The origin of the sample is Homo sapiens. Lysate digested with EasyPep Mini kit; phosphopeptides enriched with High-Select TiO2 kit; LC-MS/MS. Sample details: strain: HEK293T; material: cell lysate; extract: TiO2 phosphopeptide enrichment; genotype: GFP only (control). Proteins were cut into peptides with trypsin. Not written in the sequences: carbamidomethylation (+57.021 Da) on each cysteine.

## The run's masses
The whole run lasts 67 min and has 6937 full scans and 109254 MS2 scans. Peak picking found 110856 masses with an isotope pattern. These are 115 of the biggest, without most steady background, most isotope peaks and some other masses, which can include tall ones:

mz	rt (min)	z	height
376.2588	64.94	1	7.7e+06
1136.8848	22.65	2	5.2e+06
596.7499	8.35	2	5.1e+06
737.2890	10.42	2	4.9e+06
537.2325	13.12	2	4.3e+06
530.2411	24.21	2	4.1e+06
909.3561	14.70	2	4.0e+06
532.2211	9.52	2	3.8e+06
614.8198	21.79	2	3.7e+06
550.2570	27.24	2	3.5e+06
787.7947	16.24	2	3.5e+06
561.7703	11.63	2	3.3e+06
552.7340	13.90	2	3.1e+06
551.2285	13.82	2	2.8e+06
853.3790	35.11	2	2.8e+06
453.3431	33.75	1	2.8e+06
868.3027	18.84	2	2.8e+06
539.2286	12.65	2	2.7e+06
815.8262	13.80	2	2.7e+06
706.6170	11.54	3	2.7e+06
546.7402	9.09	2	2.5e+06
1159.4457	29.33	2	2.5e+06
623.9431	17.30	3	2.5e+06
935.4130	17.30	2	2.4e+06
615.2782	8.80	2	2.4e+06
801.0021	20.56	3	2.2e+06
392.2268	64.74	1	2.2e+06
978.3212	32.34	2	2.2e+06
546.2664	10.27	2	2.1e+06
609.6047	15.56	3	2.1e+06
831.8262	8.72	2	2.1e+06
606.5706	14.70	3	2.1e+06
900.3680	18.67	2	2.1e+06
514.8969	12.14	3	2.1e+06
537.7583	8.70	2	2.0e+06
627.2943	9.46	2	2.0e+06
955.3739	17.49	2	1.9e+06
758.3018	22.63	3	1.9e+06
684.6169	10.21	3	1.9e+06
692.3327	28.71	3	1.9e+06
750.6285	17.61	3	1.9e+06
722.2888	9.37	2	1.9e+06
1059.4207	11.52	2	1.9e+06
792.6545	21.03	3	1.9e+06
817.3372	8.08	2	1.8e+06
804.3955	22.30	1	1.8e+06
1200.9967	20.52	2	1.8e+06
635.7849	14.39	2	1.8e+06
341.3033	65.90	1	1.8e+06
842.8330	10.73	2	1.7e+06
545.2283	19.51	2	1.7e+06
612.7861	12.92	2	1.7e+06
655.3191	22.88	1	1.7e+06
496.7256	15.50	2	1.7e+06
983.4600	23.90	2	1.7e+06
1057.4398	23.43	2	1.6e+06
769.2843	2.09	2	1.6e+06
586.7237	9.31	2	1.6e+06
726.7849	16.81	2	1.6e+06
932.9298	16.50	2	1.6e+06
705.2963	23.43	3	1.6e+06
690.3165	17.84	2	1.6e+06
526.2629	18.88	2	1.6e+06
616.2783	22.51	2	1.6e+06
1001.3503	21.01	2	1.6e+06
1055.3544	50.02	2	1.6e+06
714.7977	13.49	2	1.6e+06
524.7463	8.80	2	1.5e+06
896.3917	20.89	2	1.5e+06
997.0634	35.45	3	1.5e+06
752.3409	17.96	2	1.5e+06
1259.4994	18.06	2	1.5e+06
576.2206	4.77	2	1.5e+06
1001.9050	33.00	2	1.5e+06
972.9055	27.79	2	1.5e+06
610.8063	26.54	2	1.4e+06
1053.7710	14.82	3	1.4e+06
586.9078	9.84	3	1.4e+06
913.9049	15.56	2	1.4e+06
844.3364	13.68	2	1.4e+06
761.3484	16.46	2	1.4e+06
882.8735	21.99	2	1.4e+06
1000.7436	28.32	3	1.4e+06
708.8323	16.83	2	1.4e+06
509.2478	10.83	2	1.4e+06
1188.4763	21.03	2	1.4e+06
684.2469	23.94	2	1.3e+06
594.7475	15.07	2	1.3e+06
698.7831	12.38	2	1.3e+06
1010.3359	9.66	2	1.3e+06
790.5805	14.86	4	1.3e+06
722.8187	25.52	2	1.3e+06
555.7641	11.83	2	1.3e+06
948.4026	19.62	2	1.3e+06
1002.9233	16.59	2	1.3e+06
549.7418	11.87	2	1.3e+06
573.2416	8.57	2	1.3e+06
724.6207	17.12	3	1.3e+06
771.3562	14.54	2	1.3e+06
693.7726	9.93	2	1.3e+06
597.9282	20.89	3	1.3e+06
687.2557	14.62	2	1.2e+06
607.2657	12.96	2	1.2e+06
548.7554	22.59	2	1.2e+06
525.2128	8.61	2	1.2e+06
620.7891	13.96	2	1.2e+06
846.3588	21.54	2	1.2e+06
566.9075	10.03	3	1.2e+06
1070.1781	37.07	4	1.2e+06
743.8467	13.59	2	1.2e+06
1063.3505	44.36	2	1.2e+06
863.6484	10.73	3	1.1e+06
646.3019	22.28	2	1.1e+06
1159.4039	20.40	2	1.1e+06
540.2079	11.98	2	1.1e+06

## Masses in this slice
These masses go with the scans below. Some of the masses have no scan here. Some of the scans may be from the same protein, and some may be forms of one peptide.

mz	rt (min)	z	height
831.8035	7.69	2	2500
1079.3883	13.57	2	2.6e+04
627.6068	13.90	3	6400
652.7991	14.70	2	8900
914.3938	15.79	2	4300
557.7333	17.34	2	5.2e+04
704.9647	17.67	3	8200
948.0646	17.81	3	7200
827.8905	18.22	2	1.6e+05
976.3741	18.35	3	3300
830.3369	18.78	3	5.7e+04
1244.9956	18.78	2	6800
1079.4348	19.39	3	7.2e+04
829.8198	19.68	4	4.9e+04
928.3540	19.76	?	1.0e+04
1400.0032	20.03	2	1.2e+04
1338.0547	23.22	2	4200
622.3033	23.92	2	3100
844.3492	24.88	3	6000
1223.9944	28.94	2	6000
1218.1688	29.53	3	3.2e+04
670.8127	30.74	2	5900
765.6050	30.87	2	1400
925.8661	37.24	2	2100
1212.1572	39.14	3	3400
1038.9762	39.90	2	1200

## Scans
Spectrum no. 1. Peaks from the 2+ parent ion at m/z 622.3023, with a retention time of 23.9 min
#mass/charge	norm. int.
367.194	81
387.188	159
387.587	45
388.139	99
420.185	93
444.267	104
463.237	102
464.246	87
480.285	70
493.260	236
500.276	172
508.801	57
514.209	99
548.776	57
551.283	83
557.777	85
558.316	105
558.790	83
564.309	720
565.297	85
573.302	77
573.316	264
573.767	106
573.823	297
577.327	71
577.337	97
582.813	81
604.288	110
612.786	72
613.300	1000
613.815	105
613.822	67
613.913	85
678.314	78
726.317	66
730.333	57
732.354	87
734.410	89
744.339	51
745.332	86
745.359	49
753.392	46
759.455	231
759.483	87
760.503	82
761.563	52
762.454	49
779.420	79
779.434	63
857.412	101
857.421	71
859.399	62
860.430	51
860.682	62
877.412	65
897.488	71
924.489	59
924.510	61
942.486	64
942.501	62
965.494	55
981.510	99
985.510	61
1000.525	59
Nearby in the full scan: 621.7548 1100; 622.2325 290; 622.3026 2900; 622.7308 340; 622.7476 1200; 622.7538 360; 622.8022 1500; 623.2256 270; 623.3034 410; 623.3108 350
Candidate peptides:
1) EEKIS[Phospho]PIYGK (near certain, 99%)
Protein: Fanconi anemia group J protein (BRIP1, Q9BX63)
Assignments: p-H2O(2+) at 613.300, p-H3PO4(2+)+i at 573.823, p-H3PO4(2+) at 573.316, y8(2+) at 493.260, y7-H3PO4 at 759.455, b4 at 500.276, b3 at 387.188, y8-H3PO4(2+) at 444.267, y5 at 577.337, y9(2+) at 557.777, y3 at 367.194, y7 at 857.421, y4 at 480.285, y6-H2O at 726.317, b7 at 877.412, b8-H3PO4 at 942.486, b7-H3PO4 at 779.434, b7-H2O at 859.399, y8 at 985.510, y9-H3PO4(2+) at 508.801, y9-H2O(2+) at 548.776, y6 at 744.339

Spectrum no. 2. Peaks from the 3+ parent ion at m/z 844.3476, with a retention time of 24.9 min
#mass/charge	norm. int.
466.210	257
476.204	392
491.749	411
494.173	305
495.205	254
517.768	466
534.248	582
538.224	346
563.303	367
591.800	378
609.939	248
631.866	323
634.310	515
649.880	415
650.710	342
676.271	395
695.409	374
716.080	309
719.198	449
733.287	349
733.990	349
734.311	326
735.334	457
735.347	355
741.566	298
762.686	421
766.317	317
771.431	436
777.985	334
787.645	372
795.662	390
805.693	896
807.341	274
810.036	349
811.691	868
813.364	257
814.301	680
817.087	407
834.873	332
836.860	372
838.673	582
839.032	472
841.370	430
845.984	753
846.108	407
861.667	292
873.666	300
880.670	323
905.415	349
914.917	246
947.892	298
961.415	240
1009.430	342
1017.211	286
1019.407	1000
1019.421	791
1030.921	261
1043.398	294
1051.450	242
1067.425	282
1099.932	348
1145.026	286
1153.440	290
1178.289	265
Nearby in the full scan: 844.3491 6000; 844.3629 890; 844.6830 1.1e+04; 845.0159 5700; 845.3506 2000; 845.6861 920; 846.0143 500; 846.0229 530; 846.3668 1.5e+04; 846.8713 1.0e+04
Candidate peptides:
1) FSVCGSS[Phospho]QESDSLPNSAHDRDR (long shot, 30%)
2) FSVCGS[Phospho]SQESDSLPNSAHDRDR (long shot, 20%)
3) FS[Phospho]VCGSSQESDSLPNSAHDRDR (long shot, 5%)
Protein: Fidgetin-like protein 1 (FIGNL1, Q6PIW4), if the peptide is right
Assignments under the best match: p-H3PO4(3+) at 811.691, y18(2+) at 1019.421, y9(2+) at 534.248, p-NH3(3+) at 838.673, y11(2+) at 634.310, y13(2+) at 735.334, b4-H2O at 476.204, y19(3+) at 733.287, y20(3+) at 766.317, b19(2+) at 1043.398

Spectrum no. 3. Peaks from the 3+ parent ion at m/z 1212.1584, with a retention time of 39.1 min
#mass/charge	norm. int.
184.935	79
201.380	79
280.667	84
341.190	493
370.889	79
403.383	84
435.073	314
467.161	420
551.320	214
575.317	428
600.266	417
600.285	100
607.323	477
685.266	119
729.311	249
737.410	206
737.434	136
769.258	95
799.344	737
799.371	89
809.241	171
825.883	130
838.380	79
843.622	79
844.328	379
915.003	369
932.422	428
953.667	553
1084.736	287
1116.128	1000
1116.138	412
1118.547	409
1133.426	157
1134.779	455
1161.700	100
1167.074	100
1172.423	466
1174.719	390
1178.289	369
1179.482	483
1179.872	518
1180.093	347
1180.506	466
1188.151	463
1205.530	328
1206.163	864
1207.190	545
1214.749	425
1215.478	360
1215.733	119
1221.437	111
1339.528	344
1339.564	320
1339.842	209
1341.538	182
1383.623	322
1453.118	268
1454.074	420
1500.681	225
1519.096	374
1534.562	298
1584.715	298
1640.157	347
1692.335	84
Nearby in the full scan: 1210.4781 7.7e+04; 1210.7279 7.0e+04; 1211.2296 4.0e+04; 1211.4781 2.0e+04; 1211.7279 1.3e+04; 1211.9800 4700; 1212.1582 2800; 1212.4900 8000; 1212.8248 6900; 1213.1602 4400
Candidate peptides:
1) GAVENEEDLPELSDS[Phospho]GDEAAWEDEDDADLPHGK (toss-up, 50%)
2) GAVENEEDLPELS[Phospho]DSGDEAAWEDEDDADLPHGK (toss-up, 40%)
Protein: Protein arginine N-methyltransferase 3 (PRMT3, O60678)
Assignments under the best match: p-H2O(3+) at 1206.163, y14(2+) at 799.344, y3 at 341.190, p-H3PO4(3+) at 1179.482, b6 at 600.266, b8 at 844.328, y24(2+) at 1339.528, b13 at 1383.623, b7 at 729.311, y5 at 551.320

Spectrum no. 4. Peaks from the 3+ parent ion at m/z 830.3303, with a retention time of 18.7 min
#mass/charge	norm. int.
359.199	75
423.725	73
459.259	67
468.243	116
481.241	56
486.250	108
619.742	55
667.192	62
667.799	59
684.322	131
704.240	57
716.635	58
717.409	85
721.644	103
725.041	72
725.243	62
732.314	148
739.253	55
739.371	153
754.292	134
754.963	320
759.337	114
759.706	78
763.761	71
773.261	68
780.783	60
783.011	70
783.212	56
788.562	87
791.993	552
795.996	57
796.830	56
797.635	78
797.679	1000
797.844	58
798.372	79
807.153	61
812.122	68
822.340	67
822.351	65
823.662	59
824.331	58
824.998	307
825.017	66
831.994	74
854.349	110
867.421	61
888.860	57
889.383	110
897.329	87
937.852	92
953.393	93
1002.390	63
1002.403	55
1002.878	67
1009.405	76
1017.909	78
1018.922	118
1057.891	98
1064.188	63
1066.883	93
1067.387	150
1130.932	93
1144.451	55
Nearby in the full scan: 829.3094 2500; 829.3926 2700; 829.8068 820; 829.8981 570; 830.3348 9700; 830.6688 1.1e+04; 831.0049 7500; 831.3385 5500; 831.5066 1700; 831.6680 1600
Candidate peptides:
1) DIKEES[Phospho]DEEEEDDEESGRLR (near certain, 99%)
Protein: RNA-binding protein 33 (RBM33, Q96EV2)
Assignments: p-H3PO4(3+) at 797.679, y19(3+) at 791.993, y17(2+)+i at 1067.387, y12(2+) at 732.314, y18(3+) at 754.292, b6-H3PO4 at 684.322, b4-H2O at 468.243, y14(2+) at 854.349, b4 at 486.250, y17-H2O(2+) at 1057.891, y16-H3PO4(2+) at 953.393, y17(2+) at 1066.883, y18(2+) at 1130.932, y15(2+) at 937.852, b7 at 897.329, y6 at 717.409, y17-H3PO4(2+) at 1017.909, y6(2+) at 359.199, y7(2+) at 423.725, y16(2+) at 1002.390, y11(2+) at 667.799, p-H2O(3+) at 824.331, y15-H3PO4(2+) at 888.860, y8(2+) at 481.241, y13(2+) at 796.830

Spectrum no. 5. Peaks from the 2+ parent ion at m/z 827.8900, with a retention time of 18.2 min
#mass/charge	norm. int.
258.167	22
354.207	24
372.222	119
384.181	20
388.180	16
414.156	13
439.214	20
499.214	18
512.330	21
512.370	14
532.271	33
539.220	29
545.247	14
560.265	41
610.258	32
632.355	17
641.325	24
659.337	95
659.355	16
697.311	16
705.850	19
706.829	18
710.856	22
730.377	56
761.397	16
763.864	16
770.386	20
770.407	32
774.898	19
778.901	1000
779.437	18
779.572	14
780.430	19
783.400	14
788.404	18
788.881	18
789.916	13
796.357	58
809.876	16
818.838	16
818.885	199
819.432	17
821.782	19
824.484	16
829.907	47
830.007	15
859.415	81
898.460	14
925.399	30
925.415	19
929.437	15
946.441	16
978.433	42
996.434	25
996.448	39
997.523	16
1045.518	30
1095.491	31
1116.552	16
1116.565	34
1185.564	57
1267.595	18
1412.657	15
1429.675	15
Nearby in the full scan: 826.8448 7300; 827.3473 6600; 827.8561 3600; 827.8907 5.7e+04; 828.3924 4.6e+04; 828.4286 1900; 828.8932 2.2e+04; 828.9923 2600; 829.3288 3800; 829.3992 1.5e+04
Candidate peptides: unidentified

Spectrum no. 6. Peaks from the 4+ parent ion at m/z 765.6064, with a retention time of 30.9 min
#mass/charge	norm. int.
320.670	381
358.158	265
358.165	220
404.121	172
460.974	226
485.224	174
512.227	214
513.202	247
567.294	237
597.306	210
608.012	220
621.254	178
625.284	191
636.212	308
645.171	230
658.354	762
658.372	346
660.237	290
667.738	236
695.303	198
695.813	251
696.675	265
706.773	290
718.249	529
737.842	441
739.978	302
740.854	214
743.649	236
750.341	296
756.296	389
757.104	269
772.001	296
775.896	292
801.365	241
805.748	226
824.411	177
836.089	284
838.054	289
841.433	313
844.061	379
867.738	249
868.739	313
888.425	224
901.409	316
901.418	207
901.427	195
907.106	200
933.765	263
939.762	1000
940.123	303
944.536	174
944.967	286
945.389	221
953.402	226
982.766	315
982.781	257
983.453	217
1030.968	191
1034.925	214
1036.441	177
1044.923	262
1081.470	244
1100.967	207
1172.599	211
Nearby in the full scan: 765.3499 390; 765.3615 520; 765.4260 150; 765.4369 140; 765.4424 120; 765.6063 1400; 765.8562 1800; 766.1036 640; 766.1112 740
Candidate peptides:
1) LEDTAGDTGHSSLEAPRS[Phospho]PDTLAPVASER (toss-up, 45%)
2) LEDTAGDTGHSSLEAPRSPDT[Phospho]LAPVASER (long shot, 35%)
Protein: CBP80/20-dependent translation initiation factor (CTIF, O43310), if the peptide is right
Assignments under the best match: y27(3+) at 939.762, y6 at 658.354, y6-H2O(2+) at 320.670, y24(3+) at 844.061, b21(3+) at 739.978, y17(2+) at 944.967, b3 at 358.158, y28(3+) at 982.781, y25(3+) at 867.738, b23(3+) at 801.365, y16(2+) at 888.425, y26(3+) at 901.418, b21-NH3(2+) at 1100.967

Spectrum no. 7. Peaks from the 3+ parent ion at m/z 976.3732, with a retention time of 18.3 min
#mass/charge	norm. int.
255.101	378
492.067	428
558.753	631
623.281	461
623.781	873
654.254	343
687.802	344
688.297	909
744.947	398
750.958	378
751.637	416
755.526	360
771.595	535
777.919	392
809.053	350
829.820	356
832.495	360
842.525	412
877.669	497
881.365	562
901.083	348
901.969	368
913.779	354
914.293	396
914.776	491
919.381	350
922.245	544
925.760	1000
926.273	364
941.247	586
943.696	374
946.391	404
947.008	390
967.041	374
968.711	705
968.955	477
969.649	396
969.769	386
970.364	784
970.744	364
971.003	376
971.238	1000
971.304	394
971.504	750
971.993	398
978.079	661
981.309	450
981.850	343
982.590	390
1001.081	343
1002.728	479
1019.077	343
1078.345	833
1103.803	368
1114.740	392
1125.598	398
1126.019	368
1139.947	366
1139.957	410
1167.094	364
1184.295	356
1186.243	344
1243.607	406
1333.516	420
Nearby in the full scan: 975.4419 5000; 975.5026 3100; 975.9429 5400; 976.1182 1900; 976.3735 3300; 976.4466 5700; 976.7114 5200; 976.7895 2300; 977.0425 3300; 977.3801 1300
Candidate peptides:
1) KKVEEEDEEEEEEEEEEEEEEDE (toss-up, 60%)
Protein: High mobility group protein B3 (HMGB3, O15347), if the peptide is right
Assignments: p-H2O(3+) at 970.364, b9(2+) at 558.753, b14(2+) at 881.365, b10(2+) at 623.281, b11(2+) at 687.802

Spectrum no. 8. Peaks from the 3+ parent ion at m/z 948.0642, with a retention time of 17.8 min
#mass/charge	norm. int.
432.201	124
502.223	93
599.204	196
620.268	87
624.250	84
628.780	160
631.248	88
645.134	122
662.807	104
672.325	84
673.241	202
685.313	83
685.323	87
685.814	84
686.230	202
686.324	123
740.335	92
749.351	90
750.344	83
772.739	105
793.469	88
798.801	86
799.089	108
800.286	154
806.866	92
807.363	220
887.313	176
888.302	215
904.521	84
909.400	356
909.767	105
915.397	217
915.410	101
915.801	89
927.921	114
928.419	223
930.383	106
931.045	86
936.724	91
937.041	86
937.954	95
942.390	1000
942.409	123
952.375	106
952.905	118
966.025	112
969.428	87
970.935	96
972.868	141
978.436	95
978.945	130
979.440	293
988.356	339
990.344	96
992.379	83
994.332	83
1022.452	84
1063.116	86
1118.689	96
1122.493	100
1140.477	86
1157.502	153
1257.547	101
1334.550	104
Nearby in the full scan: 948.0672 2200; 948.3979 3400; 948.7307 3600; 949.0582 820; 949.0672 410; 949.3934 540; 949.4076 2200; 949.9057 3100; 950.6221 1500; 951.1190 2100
Candidate peptides:
1) RQLQEDQENNLQDNQTSNSS[Phospho]PCR selected as M+1 (long shot, 20%)
2) SSSS[Phospho]LGSGSSRDSISSDSETSEPLSCR (long shot, 15%)
3) S[Phospho]SSSLGSGSSRDSISSDSETSEPLSCR (long shot, 10%)
4) SSS[Phospho]SLGSGSSRDSISSDSETSEPLSCR (long shot, 10%)
Protein: PHD finger protein 3 (PHF3, Q92576), if the peptide is right
Assignments under the best match: y8 at 988.356, y11(2+) at 673.241, y5 at 686.230, y4 at 599.204, y7 at 887.313, y6 at 800.286, y3 at 432.201, y22-NH3(2+) at 1334.550, b12-NH3(2+) at 740.335, b16-NH3(2+) at 969.428, y11-H3PO4(2+) at 624.250

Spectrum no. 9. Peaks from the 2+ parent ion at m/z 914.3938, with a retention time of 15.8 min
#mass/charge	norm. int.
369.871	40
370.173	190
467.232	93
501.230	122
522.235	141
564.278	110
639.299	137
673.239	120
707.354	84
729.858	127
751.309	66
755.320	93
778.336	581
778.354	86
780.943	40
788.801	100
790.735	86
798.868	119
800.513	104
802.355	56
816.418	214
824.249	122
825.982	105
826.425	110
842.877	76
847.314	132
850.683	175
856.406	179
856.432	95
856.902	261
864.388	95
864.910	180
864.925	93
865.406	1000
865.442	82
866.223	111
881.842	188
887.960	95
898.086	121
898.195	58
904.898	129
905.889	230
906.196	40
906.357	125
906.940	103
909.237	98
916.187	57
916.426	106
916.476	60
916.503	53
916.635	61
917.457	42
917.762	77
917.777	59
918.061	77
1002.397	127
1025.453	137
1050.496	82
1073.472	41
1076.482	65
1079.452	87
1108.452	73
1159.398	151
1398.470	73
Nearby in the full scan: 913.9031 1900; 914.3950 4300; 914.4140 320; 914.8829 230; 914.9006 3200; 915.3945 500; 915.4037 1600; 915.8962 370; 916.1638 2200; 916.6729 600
Candidate peptides:
1) GSQPPPAAESQS[Phospho]S[Phospho]LRR (long shot, 35%)
2) GSQPPPAAES[Phospho]QS[Phospho]SLRR (long shot, 25%)
3) GSQPPPAAES[Phospho]QSS[Phospho]LRR (long shot, 25%)
Protein: Band 4.1-like protein 2 (EPB41L2, O43491)
Assignments under the best match: p-H3PO4(2+) at 865.406, y13(2+) at 778.336, p-NH3(2+) at 905.889, b4 at 370.173, y6 at 906.357, b6 at 564.278, b5 at 467.232, b15-H3PO4(2+) at 778.354, b11 at 1050.496

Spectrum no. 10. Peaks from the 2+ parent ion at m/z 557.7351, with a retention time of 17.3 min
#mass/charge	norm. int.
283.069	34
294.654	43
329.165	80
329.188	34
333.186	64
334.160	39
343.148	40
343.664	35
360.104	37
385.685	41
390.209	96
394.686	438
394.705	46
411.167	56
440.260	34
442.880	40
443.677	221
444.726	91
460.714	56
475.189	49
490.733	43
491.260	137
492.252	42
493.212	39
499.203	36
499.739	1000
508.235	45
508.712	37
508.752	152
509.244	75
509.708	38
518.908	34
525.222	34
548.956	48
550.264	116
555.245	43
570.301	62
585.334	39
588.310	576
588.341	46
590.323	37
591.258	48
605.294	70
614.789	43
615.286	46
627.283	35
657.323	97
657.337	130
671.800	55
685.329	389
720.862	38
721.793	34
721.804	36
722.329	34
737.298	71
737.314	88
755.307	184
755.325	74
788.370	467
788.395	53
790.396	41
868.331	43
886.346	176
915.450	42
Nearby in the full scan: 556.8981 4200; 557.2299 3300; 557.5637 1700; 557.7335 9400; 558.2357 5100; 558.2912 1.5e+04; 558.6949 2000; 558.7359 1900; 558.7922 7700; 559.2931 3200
Candidate peptides:
1) EVMS[Phospho]PTGSAR (near certain, 99%)
Protein: RNA-binding protein Musashi homolog 1 (MSI1, O43347)
Assignments: y6 at 588.310, y8-H3PO4 at 788.370, y8-H3PO4(2+) at 394.686, y8(2+) at 443.677, y7 at 755.307, y8 at 886.346, y5 at 491.260, y7-H3PO4 at 657.337, y4 at 390.209, y7-H3PO4(2+) at 329.165, y7-H2O at 737.298, y3 at 333.186, y6-H2O at 570.301, y8-H2O at 868.331, y6(2+) at 294.654, y9(2+) at 493.212, b6-H3PO4 at 627.283

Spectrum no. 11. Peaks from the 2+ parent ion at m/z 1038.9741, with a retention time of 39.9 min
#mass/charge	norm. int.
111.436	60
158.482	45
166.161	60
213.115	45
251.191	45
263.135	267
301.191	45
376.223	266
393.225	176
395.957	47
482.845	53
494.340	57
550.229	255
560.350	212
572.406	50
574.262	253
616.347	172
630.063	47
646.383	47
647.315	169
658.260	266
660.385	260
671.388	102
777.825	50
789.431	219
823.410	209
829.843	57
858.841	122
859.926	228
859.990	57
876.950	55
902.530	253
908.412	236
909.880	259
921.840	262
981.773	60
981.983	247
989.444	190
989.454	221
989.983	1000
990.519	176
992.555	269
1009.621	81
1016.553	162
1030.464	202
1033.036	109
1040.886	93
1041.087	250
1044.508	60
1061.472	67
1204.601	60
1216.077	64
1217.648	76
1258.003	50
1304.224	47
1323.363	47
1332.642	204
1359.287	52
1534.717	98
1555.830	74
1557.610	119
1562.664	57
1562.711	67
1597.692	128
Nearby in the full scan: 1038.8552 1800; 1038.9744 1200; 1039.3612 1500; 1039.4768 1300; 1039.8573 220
Candidate peptides:
1) VYLS[Phospho]DSDNNSLETGEILK (very likely, 85%)
2) VYLSDS[Phospho]DNNSLETGEILK (long shot, 15%)
Protein: Bromodomain and WD repeat-containing protein 1 (BRWD1, Q9NSI6)
Assignments under the best match: p-H3PO4(2+) at 989.983, b2 at 263.135, b3 at 376.223, b5 at 658.260, y6 at 660.385, y8 at 902.530, y7 at 789.431, y12 at 1332.642, p-NH3(2+) at 1030.464, y17(2+) at 989.444, b6-H3PO4 at 647.315, b14-H2O at 1557.610, y14 at 1534.717, y11 at 1217.648

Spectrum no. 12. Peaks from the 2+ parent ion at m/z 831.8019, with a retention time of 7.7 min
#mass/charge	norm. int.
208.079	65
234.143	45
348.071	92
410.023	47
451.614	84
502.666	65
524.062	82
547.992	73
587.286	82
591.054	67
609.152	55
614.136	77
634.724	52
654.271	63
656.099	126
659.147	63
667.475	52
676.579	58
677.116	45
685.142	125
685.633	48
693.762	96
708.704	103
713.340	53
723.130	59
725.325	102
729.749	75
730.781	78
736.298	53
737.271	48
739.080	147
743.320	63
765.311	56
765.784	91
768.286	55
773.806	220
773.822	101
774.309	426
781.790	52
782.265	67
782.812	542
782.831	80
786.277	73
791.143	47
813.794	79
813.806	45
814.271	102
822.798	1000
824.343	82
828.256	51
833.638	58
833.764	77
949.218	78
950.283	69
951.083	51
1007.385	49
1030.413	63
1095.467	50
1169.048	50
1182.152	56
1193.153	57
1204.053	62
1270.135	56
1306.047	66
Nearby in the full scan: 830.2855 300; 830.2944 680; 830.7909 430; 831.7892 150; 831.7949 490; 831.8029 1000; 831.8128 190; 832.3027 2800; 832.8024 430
Candidate peptides:
1) EKNS[Phospho]ES[Phospho]DQSTYSK (long shot, 35%)
Protein: NK-tumor recognition protein (NKTR, P30414), if the peptide is right
Assignments: p-H2O(2+) at 822.798, p-H3PO4(2+) at 782.812, y6 at 713.340, y2 at 234.143

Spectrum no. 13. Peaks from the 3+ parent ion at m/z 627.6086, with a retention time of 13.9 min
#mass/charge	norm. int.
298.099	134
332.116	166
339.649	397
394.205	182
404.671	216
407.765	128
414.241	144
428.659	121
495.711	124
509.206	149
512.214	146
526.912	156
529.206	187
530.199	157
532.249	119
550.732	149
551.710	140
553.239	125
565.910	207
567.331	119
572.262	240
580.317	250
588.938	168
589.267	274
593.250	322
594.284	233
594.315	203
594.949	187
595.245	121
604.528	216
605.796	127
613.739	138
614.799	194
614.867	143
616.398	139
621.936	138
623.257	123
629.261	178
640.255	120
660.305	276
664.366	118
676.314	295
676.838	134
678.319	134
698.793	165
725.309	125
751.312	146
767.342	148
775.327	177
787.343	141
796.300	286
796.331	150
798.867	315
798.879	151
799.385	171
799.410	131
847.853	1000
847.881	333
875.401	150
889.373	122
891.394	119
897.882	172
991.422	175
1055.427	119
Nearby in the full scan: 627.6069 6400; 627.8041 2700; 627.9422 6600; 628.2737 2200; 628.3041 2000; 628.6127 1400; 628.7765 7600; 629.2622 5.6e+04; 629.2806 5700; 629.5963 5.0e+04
Candidate peptides:
1) SVSSASEHSTTEPS[Phospho]PAAR (toss-up, 55%)
Protein: Proline-rich protein 36 (PRR36, Q9H6K5), if the peptide is right
Assignments: y16(2+) at 847.853, y6(2+) at 339.649, b12-H2O(2+) at 593.250, y16-H3PO4(2+) at 798.867, y13-H3PO4(2+) at 676.314, y6-H3PO4 at 580.317, p-H3PO4(3+) at 594.949, y9-H2O at 991.422, b8-H2O at 767.342, y4 at 414.241, p-NH3(3+) at 621.936, y13(2+) at 725.309

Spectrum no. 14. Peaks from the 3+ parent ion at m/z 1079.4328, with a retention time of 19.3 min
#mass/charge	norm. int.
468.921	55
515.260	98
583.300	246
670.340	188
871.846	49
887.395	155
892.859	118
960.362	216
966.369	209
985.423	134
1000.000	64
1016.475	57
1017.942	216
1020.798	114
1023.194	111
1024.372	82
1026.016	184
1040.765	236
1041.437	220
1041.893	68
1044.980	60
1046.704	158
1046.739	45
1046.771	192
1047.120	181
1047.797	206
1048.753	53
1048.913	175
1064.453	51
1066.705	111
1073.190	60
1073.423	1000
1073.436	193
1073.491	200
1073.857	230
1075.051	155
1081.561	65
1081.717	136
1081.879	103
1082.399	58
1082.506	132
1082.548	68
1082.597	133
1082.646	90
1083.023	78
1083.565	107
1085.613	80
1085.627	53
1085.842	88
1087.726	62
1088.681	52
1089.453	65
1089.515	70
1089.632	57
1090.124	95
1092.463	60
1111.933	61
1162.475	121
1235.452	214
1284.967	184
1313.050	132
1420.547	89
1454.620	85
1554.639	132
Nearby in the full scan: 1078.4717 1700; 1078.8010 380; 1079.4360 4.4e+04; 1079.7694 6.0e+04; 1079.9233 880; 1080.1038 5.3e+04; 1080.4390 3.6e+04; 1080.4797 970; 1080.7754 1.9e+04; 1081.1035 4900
Candidate peptides:
1) ELVGDTGSQEGDHEPSGSETEEDTS[Phospho]SSPHR (long shot, 15%)
2) ELVGDTGSQEGDHEPSGSETEEDT[Phospho]SSSPHR (long shot, 15%)
3) ELVGDTGSQEGDHEPSGS[Phospho]ETEEDTSSSPHR (long shot, 10%)
4) ELVGDTGSQEGDHEPS[Phospho]GSETEEDTSSSPHR (long shot, 5%)
Protein: Small integral membrane protein 13 (SMIM13, P0DJ93), if the peptide is right
Assignments under the best match: p-H2O(3+) at 1073.423, y5 at 583.300, y8 at 966.369, b11 at 1073.491, p-H3PO4(3+) at 1046.771, b9 at 887.395, y25-H3PO4(2+) at 1313.050, b14 at 1454.620, y19(2+) at 1082.399, b10 at 1016.475

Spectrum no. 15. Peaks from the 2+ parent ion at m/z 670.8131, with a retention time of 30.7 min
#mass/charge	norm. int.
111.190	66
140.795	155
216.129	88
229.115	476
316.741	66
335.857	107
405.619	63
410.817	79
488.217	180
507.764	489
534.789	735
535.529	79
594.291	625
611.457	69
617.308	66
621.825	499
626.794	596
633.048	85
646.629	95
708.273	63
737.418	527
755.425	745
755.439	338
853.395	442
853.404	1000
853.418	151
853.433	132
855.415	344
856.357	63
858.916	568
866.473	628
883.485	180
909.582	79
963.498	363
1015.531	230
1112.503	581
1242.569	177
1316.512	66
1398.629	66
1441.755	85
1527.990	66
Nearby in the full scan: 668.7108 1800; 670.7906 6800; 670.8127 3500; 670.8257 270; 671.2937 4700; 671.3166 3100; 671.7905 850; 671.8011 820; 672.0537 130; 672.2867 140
Candidate peptides:
1) VEMQPTELVS[Phospho]K (very likely, 90%)
Protein: Band 4.1-like protein 2 (EPB41L2, O43491)
Assignments: y7 at 853.404, y7-H3PO4 at 755.425, y9 at 1112.503, p-H3PO4(2+) at 621.825, y9-H3PO4(2+) at 507.764, b2 at 229.115, b4 at 488.217, y8-H3PO4 at 883.485

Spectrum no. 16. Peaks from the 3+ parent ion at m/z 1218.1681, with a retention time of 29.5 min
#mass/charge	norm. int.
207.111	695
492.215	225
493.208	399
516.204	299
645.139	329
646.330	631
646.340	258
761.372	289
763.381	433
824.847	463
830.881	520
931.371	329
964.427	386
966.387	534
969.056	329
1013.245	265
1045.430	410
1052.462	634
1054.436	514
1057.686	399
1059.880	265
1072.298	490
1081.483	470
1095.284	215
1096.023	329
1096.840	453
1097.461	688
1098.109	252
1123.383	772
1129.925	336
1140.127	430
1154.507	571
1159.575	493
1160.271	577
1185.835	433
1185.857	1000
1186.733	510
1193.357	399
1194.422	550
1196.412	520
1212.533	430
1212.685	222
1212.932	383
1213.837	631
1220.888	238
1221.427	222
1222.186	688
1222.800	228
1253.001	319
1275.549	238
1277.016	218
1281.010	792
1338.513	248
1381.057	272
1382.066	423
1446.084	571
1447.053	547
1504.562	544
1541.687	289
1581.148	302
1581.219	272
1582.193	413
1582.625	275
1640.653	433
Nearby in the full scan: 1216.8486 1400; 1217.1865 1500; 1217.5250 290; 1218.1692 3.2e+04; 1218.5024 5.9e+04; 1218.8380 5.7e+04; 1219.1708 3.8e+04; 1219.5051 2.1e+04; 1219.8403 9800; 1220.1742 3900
Candidate peptides:
1) SFEQPSSEASVEDSNQADVKSDEET[Phospho]DDGVDDLK (long shot, 20%)
2) SFEQPSSEASVEDSNQADVKS[Phospho]DEETDDGVDDLK (long shot, 20%)
3) SFEQPSSEASVEDS[Phospho]NQADVKSDEETDDGVDDLK (long shot, 5%)
4) SFEQPSSEAS[Phospho]VEDSNQADVKSDEETDDGVDDLK (long shot, 5%)
Protein: DmX-like protein 1 (DMXL1, Q9Y485), if the peptide is right
Assignments under the best match: a2 at 207.111, y20-H3PO4(2+) at 1081.483, y29(2+) at 1581.148, y7 at 761.372, y25(2+) at 1381.057, y6 at 646.340, b4 at 492.215

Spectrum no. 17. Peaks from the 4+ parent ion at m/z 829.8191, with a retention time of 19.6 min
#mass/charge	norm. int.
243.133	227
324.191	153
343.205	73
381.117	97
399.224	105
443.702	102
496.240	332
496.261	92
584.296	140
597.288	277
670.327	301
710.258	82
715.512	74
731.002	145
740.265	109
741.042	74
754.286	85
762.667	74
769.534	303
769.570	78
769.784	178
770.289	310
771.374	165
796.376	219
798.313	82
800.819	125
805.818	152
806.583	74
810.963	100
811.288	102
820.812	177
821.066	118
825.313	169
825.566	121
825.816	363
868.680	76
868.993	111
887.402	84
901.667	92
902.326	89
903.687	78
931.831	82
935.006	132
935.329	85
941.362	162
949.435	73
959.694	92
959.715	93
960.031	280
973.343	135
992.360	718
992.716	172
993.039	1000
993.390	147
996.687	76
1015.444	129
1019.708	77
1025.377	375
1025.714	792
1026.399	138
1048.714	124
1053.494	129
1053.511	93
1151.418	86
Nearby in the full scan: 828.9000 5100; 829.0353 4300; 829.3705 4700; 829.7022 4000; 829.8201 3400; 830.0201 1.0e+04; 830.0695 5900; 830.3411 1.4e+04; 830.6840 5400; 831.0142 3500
Candidate peptides:
1) ELVGDTGSQEGDHEPS[Phospho]GS[Phospho]ETEEDTSSSPHR (toss-up, 40%)
2) ELVGDTGSQEGDHEPSGS[Phospho]ET[Phospho]EEDTSSSPHR (long shot, 25%)
3) ELVGDTGSQEGDHEPS[Phospho]GSET[Phospho]EEDTSSSPHR (long shot, 15%)
Protein: Small integral membrane protein 13 (SMIM13, P0DJ93), if the peptide is right
Assignments under the best match: y28(3+)+i at 1025.714, y27(3+) at 992.360, y28(3+) at 1025.377, p-NH3(4+)+i at 825.816, b5-H2O at 496.240, y6 at 670.327, b6-H2O at 597.288, b2 at 243.133, p-H2O(4+) at 825.313, y7 at 771.374, b3-H2O at 324.191, y26(3+) at 973.343, y25(3+) at 935.006, y9 at 1015.444, p-NH3(4+) at 825.566, b4 at 399.224, y8(2+) at 443.702, y4 at 496.261, b21(2+) at 1151.418, b9 at 887.402, y18(3+) at 710.258, y16(2+) at 931.831

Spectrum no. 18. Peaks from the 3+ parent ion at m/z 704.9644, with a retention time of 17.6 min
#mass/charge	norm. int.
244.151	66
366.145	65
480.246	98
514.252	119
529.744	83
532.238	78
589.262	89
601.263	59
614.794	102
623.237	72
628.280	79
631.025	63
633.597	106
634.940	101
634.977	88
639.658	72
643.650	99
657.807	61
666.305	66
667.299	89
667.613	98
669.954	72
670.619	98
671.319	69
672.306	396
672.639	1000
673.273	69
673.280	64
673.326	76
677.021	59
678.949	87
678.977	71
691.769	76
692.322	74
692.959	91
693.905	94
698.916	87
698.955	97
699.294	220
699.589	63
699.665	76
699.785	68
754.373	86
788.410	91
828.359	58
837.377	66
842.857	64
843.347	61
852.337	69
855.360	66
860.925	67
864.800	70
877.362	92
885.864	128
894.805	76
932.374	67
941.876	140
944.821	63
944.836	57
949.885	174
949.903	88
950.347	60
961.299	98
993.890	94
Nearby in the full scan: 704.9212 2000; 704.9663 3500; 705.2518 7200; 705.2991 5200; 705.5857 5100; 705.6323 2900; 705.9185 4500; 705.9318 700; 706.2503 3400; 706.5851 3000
Candidate peptides:
1) DVQSSLTHSSRDS[Phospho]YRS[Phospho]K (long shot, 15%)
2) DVQSSLTHS[Phospho]SRDS[Phospho]YRSK (long shot, 15%)
3) DVQSSLTHS[Phospho]SRDSYRS[Phospho]K (long shot, 15%)
4) DVQSSLTHS[Phospho]S[Phospho]RDSYRSK (long shot, 10%)
Protein: NK-tumor recognition protein (NKTR, P30414), if the peptide is right
Assignments under the best match: p-H3PO4(3+) at 672.306, p-NH3(3+) at 699.294, y15(2+) at 949.885, y14(2+) at 885.864, y15(3+) at 633.597, p-H2O(3+) at 698.955, y14-NH3(2+) at 877.362, y10(2+) at 691.769, y9(2+) at 623.237

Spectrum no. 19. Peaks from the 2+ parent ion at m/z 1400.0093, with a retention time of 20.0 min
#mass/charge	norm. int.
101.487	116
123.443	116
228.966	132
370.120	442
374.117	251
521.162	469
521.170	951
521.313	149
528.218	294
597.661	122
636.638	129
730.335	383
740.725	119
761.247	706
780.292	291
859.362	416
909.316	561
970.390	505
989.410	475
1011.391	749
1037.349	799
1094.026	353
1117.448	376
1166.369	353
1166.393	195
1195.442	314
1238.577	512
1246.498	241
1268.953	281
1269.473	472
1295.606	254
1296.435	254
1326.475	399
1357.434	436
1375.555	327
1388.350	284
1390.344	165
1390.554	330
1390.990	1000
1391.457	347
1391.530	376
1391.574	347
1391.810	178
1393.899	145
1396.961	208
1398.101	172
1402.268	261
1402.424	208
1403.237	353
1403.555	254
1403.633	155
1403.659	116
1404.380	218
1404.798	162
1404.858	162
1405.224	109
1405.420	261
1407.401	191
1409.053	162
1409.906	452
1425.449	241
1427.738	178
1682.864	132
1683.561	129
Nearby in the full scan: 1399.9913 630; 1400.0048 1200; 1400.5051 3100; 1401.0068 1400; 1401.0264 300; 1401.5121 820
Candidate peptides:
1) KVEEEDEEEEEEEEEEEEEEDE (very likely, 90%)
Protein: High mobility group protein B3 (HMGB3, O15347)
Assignments: p-H2O(2+) at 1390.990, y4 at 521.170, y8 at 1037.349, y6-H2O at 761.247, b8-H2O at 970.390, b7 at 859.362, b21(2+) at 1326.475, b6 at 730.335, b9 at 1117.448, b11 at 1375.555, b19-H2O(2+) at 1195.442, b20(2+) at 1268.953, y3-H2O at 374.117, b10 at 1246.498, y9 at 1166.393

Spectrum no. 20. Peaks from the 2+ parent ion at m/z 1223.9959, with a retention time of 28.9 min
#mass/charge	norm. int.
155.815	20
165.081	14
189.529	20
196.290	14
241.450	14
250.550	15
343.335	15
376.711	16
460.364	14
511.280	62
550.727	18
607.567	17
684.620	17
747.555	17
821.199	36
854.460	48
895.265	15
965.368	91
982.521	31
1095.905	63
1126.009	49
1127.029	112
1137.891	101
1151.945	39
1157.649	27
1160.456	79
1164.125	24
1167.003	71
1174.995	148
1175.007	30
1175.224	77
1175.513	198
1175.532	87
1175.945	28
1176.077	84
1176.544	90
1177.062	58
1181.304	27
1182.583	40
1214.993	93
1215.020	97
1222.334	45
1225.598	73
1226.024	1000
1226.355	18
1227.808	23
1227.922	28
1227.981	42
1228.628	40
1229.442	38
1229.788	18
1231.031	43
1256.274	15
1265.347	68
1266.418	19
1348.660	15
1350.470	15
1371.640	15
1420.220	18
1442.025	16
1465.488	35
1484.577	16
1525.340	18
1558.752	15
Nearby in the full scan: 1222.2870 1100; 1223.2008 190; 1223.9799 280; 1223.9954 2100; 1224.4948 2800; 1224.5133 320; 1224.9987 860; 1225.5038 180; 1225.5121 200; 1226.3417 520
Candidate peptides:
1) KNES[Phospho]S[Phospho]DEISDAEQMPQHTLK (likely, 65%)
2) KNESS[Phospho]DEIS[Phospho]DAEQMPQHTLK (long shot, 15%)
3) KNES[Phospho]SDEIS[Phospho]DAEQMPQHTLK (long shot, 10%)
Protein: Chromodomain-helicase-DNA-binding protein 9 (CHD9, Q3L8U1)
Assignments under the best match: p-H2O(2+) at 1214.993, b8-H3PO4 at 965.368, y7 at 854.460, y10 at 1182.583, b12 at 1465.488, y8 at 982.521, p-H3PO4(2+) at 1175.007

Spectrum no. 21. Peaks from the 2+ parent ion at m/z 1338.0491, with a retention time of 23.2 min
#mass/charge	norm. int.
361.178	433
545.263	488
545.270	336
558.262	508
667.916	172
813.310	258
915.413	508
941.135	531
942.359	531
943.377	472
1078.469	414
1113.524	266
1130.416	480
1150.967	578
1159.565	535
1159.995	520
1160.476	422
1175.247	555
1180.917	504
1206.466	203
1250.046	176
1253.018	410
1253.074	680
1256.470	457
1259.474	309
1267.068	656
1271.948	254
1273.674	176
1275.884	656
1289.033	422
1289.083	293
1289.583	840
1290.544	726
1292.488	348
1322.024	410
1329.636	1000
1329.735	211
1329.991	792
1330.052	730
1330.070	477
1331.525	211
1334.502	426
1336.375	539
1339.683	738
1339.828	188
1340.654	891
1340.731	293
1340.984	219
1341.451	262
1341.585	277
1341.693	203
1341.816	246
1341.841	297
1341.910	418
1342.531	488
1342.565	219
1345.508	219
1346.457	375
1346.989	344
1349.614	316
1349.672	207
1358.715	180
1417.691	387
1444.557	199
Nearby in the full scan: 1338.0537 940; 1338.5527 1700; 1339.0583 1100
Candidate peptides:
1) GNSVSANLGDNTTNATSEETS[Phospho]PSEGR (likely, 80%)
2) GNSVSANLGDNTTNATSEET[Phospho]SPSEGR (long shot, 5%)
Protein: Nucleosome-remodeling factor subunit BPTF (BPTF, Q12830)
Assignments under the best match: y22-NH3(2+) at 1150.967, y8 at 942.359, b10 at 915.413, y3 at 361.178, y5 at 545.270, y11 at 1259.474, y7 at 813.310, y13 at 1444.557

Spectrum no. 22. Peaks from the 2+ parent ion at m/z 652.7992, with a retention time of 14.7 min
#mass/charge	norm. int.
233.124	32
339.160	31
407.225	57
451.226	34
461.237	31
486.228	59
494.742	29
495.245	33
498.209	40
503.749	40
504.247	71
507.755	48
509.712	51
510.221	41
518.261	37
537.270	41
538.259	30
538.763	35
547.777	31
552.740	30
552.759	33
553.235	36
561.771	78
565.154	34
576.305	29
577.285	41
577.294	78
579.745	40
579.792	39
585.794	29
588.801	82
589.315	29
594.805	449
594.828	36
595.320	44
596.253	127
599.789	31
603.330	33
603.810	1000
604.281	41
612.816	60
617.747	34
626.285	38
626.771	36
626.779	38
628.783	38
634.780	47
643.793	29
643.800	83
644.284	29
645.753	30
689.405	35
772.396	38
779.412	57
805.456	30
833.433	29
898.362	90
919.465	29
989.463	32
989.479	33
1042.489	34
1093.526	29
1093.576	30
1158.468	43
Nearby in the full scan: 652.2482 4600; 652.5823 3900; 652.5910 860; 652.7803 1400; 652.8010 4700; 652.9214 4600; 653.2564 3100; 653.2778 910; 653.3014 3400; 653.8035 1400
Candidate peptides:
1) LSS[Phospho]SASREPYK (toss-up, 50%)
2) LSSS[Phospho]ASREPYK (long shot, 35%)
3) LSSSAS[Phospho]REPYK (long shot, 15%)
Protein: YTH domain-containing protein 1 (YTHDC1, Q96MU7)
Assignments under the best match: p-H3PO4(2+) at 603.810, y10(2+) at 596.253, b8 at 898.362, y6 at 779.412, y3 at 407.225, b10 at 1158.468, b10(2+) at 579.745, y9-H3PO4(2+) at 503.749, b9(2+) at 498.209, y4-H2O at 518.261, y9(2+) at 552.740, p-H2O(2+) at 643.793, p-NH3(2+) at 644.284, y8-H2O at 919.465, y10-H3PO4 at 1093.526

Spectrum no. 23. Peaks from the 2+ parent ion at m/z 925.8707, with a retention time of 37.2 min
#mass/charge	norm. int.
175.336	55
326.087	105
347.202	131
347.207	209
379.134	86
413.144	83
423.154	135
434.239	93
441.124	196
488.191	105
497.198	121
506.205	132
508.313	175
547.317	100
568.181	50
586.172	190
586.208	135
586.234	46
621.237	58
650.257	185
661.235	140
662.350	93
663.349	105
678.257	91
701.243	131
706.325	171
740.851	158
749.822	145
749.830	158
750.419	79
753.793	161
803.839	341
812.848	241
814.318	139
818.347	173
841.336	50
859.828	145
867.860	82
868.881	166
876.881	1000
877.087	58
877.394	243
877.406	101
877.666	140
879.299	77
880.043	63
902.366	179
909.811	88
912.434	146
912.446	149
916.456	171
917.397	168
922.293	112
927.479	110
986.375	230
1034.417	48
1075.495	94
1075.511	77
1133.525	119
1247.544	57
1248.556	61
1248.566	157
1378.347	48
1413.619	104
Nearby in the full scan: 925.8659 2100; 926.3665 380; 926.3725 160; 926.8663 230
Candidate peptides:
1) S[Phospho]WSYN[Deamidated]GYYSDLSTAR (very likely, 90%)
Protein: NK-tumor recognition protein (NKTR, P30414)
Assignments: p-H3PO4(2+) at 876.881, b3 at 441.124, b4-H2O at 586.172, y8 at 912.446, int. SYN[Deamidated]G at 423.154, b4-H3PO4 at 506.205, y3 at 347.202, a2 at 326.087, y5 at 547.317, y4 at 434.239, y6 at 662.350, b6-H3PO4 at 678.257, y9 at 1075.511, y11+i at 1248.556, b5-H3PO4 at 621.237, y11 at 1247.544

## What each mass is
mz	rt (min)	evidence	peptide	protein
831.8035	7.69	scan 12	EKNS[Phospho]ES[Phospho]DQSTYSK (only a guess)	NKTR, if the peptide is right
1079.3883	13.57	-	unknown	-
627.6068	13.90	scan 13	SVSSASEHSTTEPS[Phospho]PAAR (uncertain)	PRR36, if the peptide is right
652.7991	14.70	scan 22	LSS[Phospho]SASREPYK (site uncertain)	YTHDC1
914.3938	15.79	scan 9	GSQPPPAAESQS[Phospho]S[Phospho]LRR (site uncertain)	EPB41L2
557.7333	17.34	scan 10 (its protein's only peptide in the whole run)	EVMS[Phospho]PTGSAR	MSI1 (rests on one peptide)
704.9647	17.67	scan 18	DVQSSLTHSSRDS[Phospho]YRS[Phospho]K (only a guess)	NKTR, if the peptide is right
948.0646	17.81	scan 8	RQLQEDQENNLQDNQTSNSS[Phospho]PCR selected as M+1 (only a guess)	PHF3, if the peptide is right
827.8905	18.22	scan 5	unknown	-
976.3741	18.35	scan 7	KKVEEEDEEEEEEEEEEEEEEDE (uncertain)	HMGB3, if the peptide is right
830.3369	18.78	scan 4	DIKEES[Phospho]DEEEEDDEESGRLR	RBM33
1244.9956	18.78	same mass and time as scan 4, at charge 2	DIKEES[Phospho]DEEEEDDEESGRLR	RBM33
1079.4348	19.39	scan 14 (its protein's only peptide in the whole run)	ELVGDTGSQEGDHEPSGSETEEDTS[Phospho]SSPHR (only a guess)	SMIM13, if the peptide is right (rests on one peptide)
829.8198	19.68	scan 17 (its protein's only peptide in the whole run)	ELVGDTGSQEGDHEPS[Phospho]GS[Phospho]ETEEDTSSSPHR (only a guess)	SMIM13, if the peptide is right (rests on one peptide)
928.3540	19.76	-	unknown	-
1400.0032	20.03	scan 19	KVEEEDEEEEEEEEEEEEEEDE	HMGB3
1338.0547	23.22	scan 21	GNSVSANLGDNTTNATSEETS[Phospho]PSEGR (site uncertain)	BPTF
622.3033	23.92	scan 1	EEKIS[Phospho]PIYGK	BRIP1
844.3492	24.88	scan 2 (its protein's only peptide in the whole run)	FSVCGSS[Phospho]QESDSLPNSAHDRDR (only a guess)	FIGNL1, if the peptide is right (rests on one peptide)
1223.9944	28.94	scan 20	KNES[Phospho]S[Phospho]DEISDAEQMPQHTLK (site uncertain)	CHD9
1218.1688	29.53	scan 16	SFEQPSSEASVEDSNQADVKSDEET[Phospho]DDGVDDLK (only a guess)	DMXL1, if the peptide is right
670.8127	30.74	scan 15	VEMQPTELVS[Phospho]K	EPB41L2
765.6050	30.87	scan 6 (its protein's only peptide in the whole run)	LEDTAGDTGHSSLEAPRS[Phospho]PDTLAPVASER (only a guess)	CTIF, if the peptide is right (rests on one peptide)
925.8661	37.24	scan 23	S[Phospho]WSYN[Deamidated]GYYSDLSTAR	NKTR
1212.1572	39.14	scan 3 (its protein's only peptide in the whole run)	GAVENEEDLPELSDS[Phospho]GDEAAWEDEDDADLPHGK (site uncertain)	PRMT3 (rests on one peptide)
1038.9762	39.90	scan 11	VYLS[Phospho]DSDNNSLETGEILK (site uncertain)	BRWD1

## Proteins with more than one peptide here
- Scans 9 and 15: 2 peptides of Band 4.1-like protein 2 (EPB41L2, O43491). These scans cover residues 46-61 and 161-171 of its 1005 residues.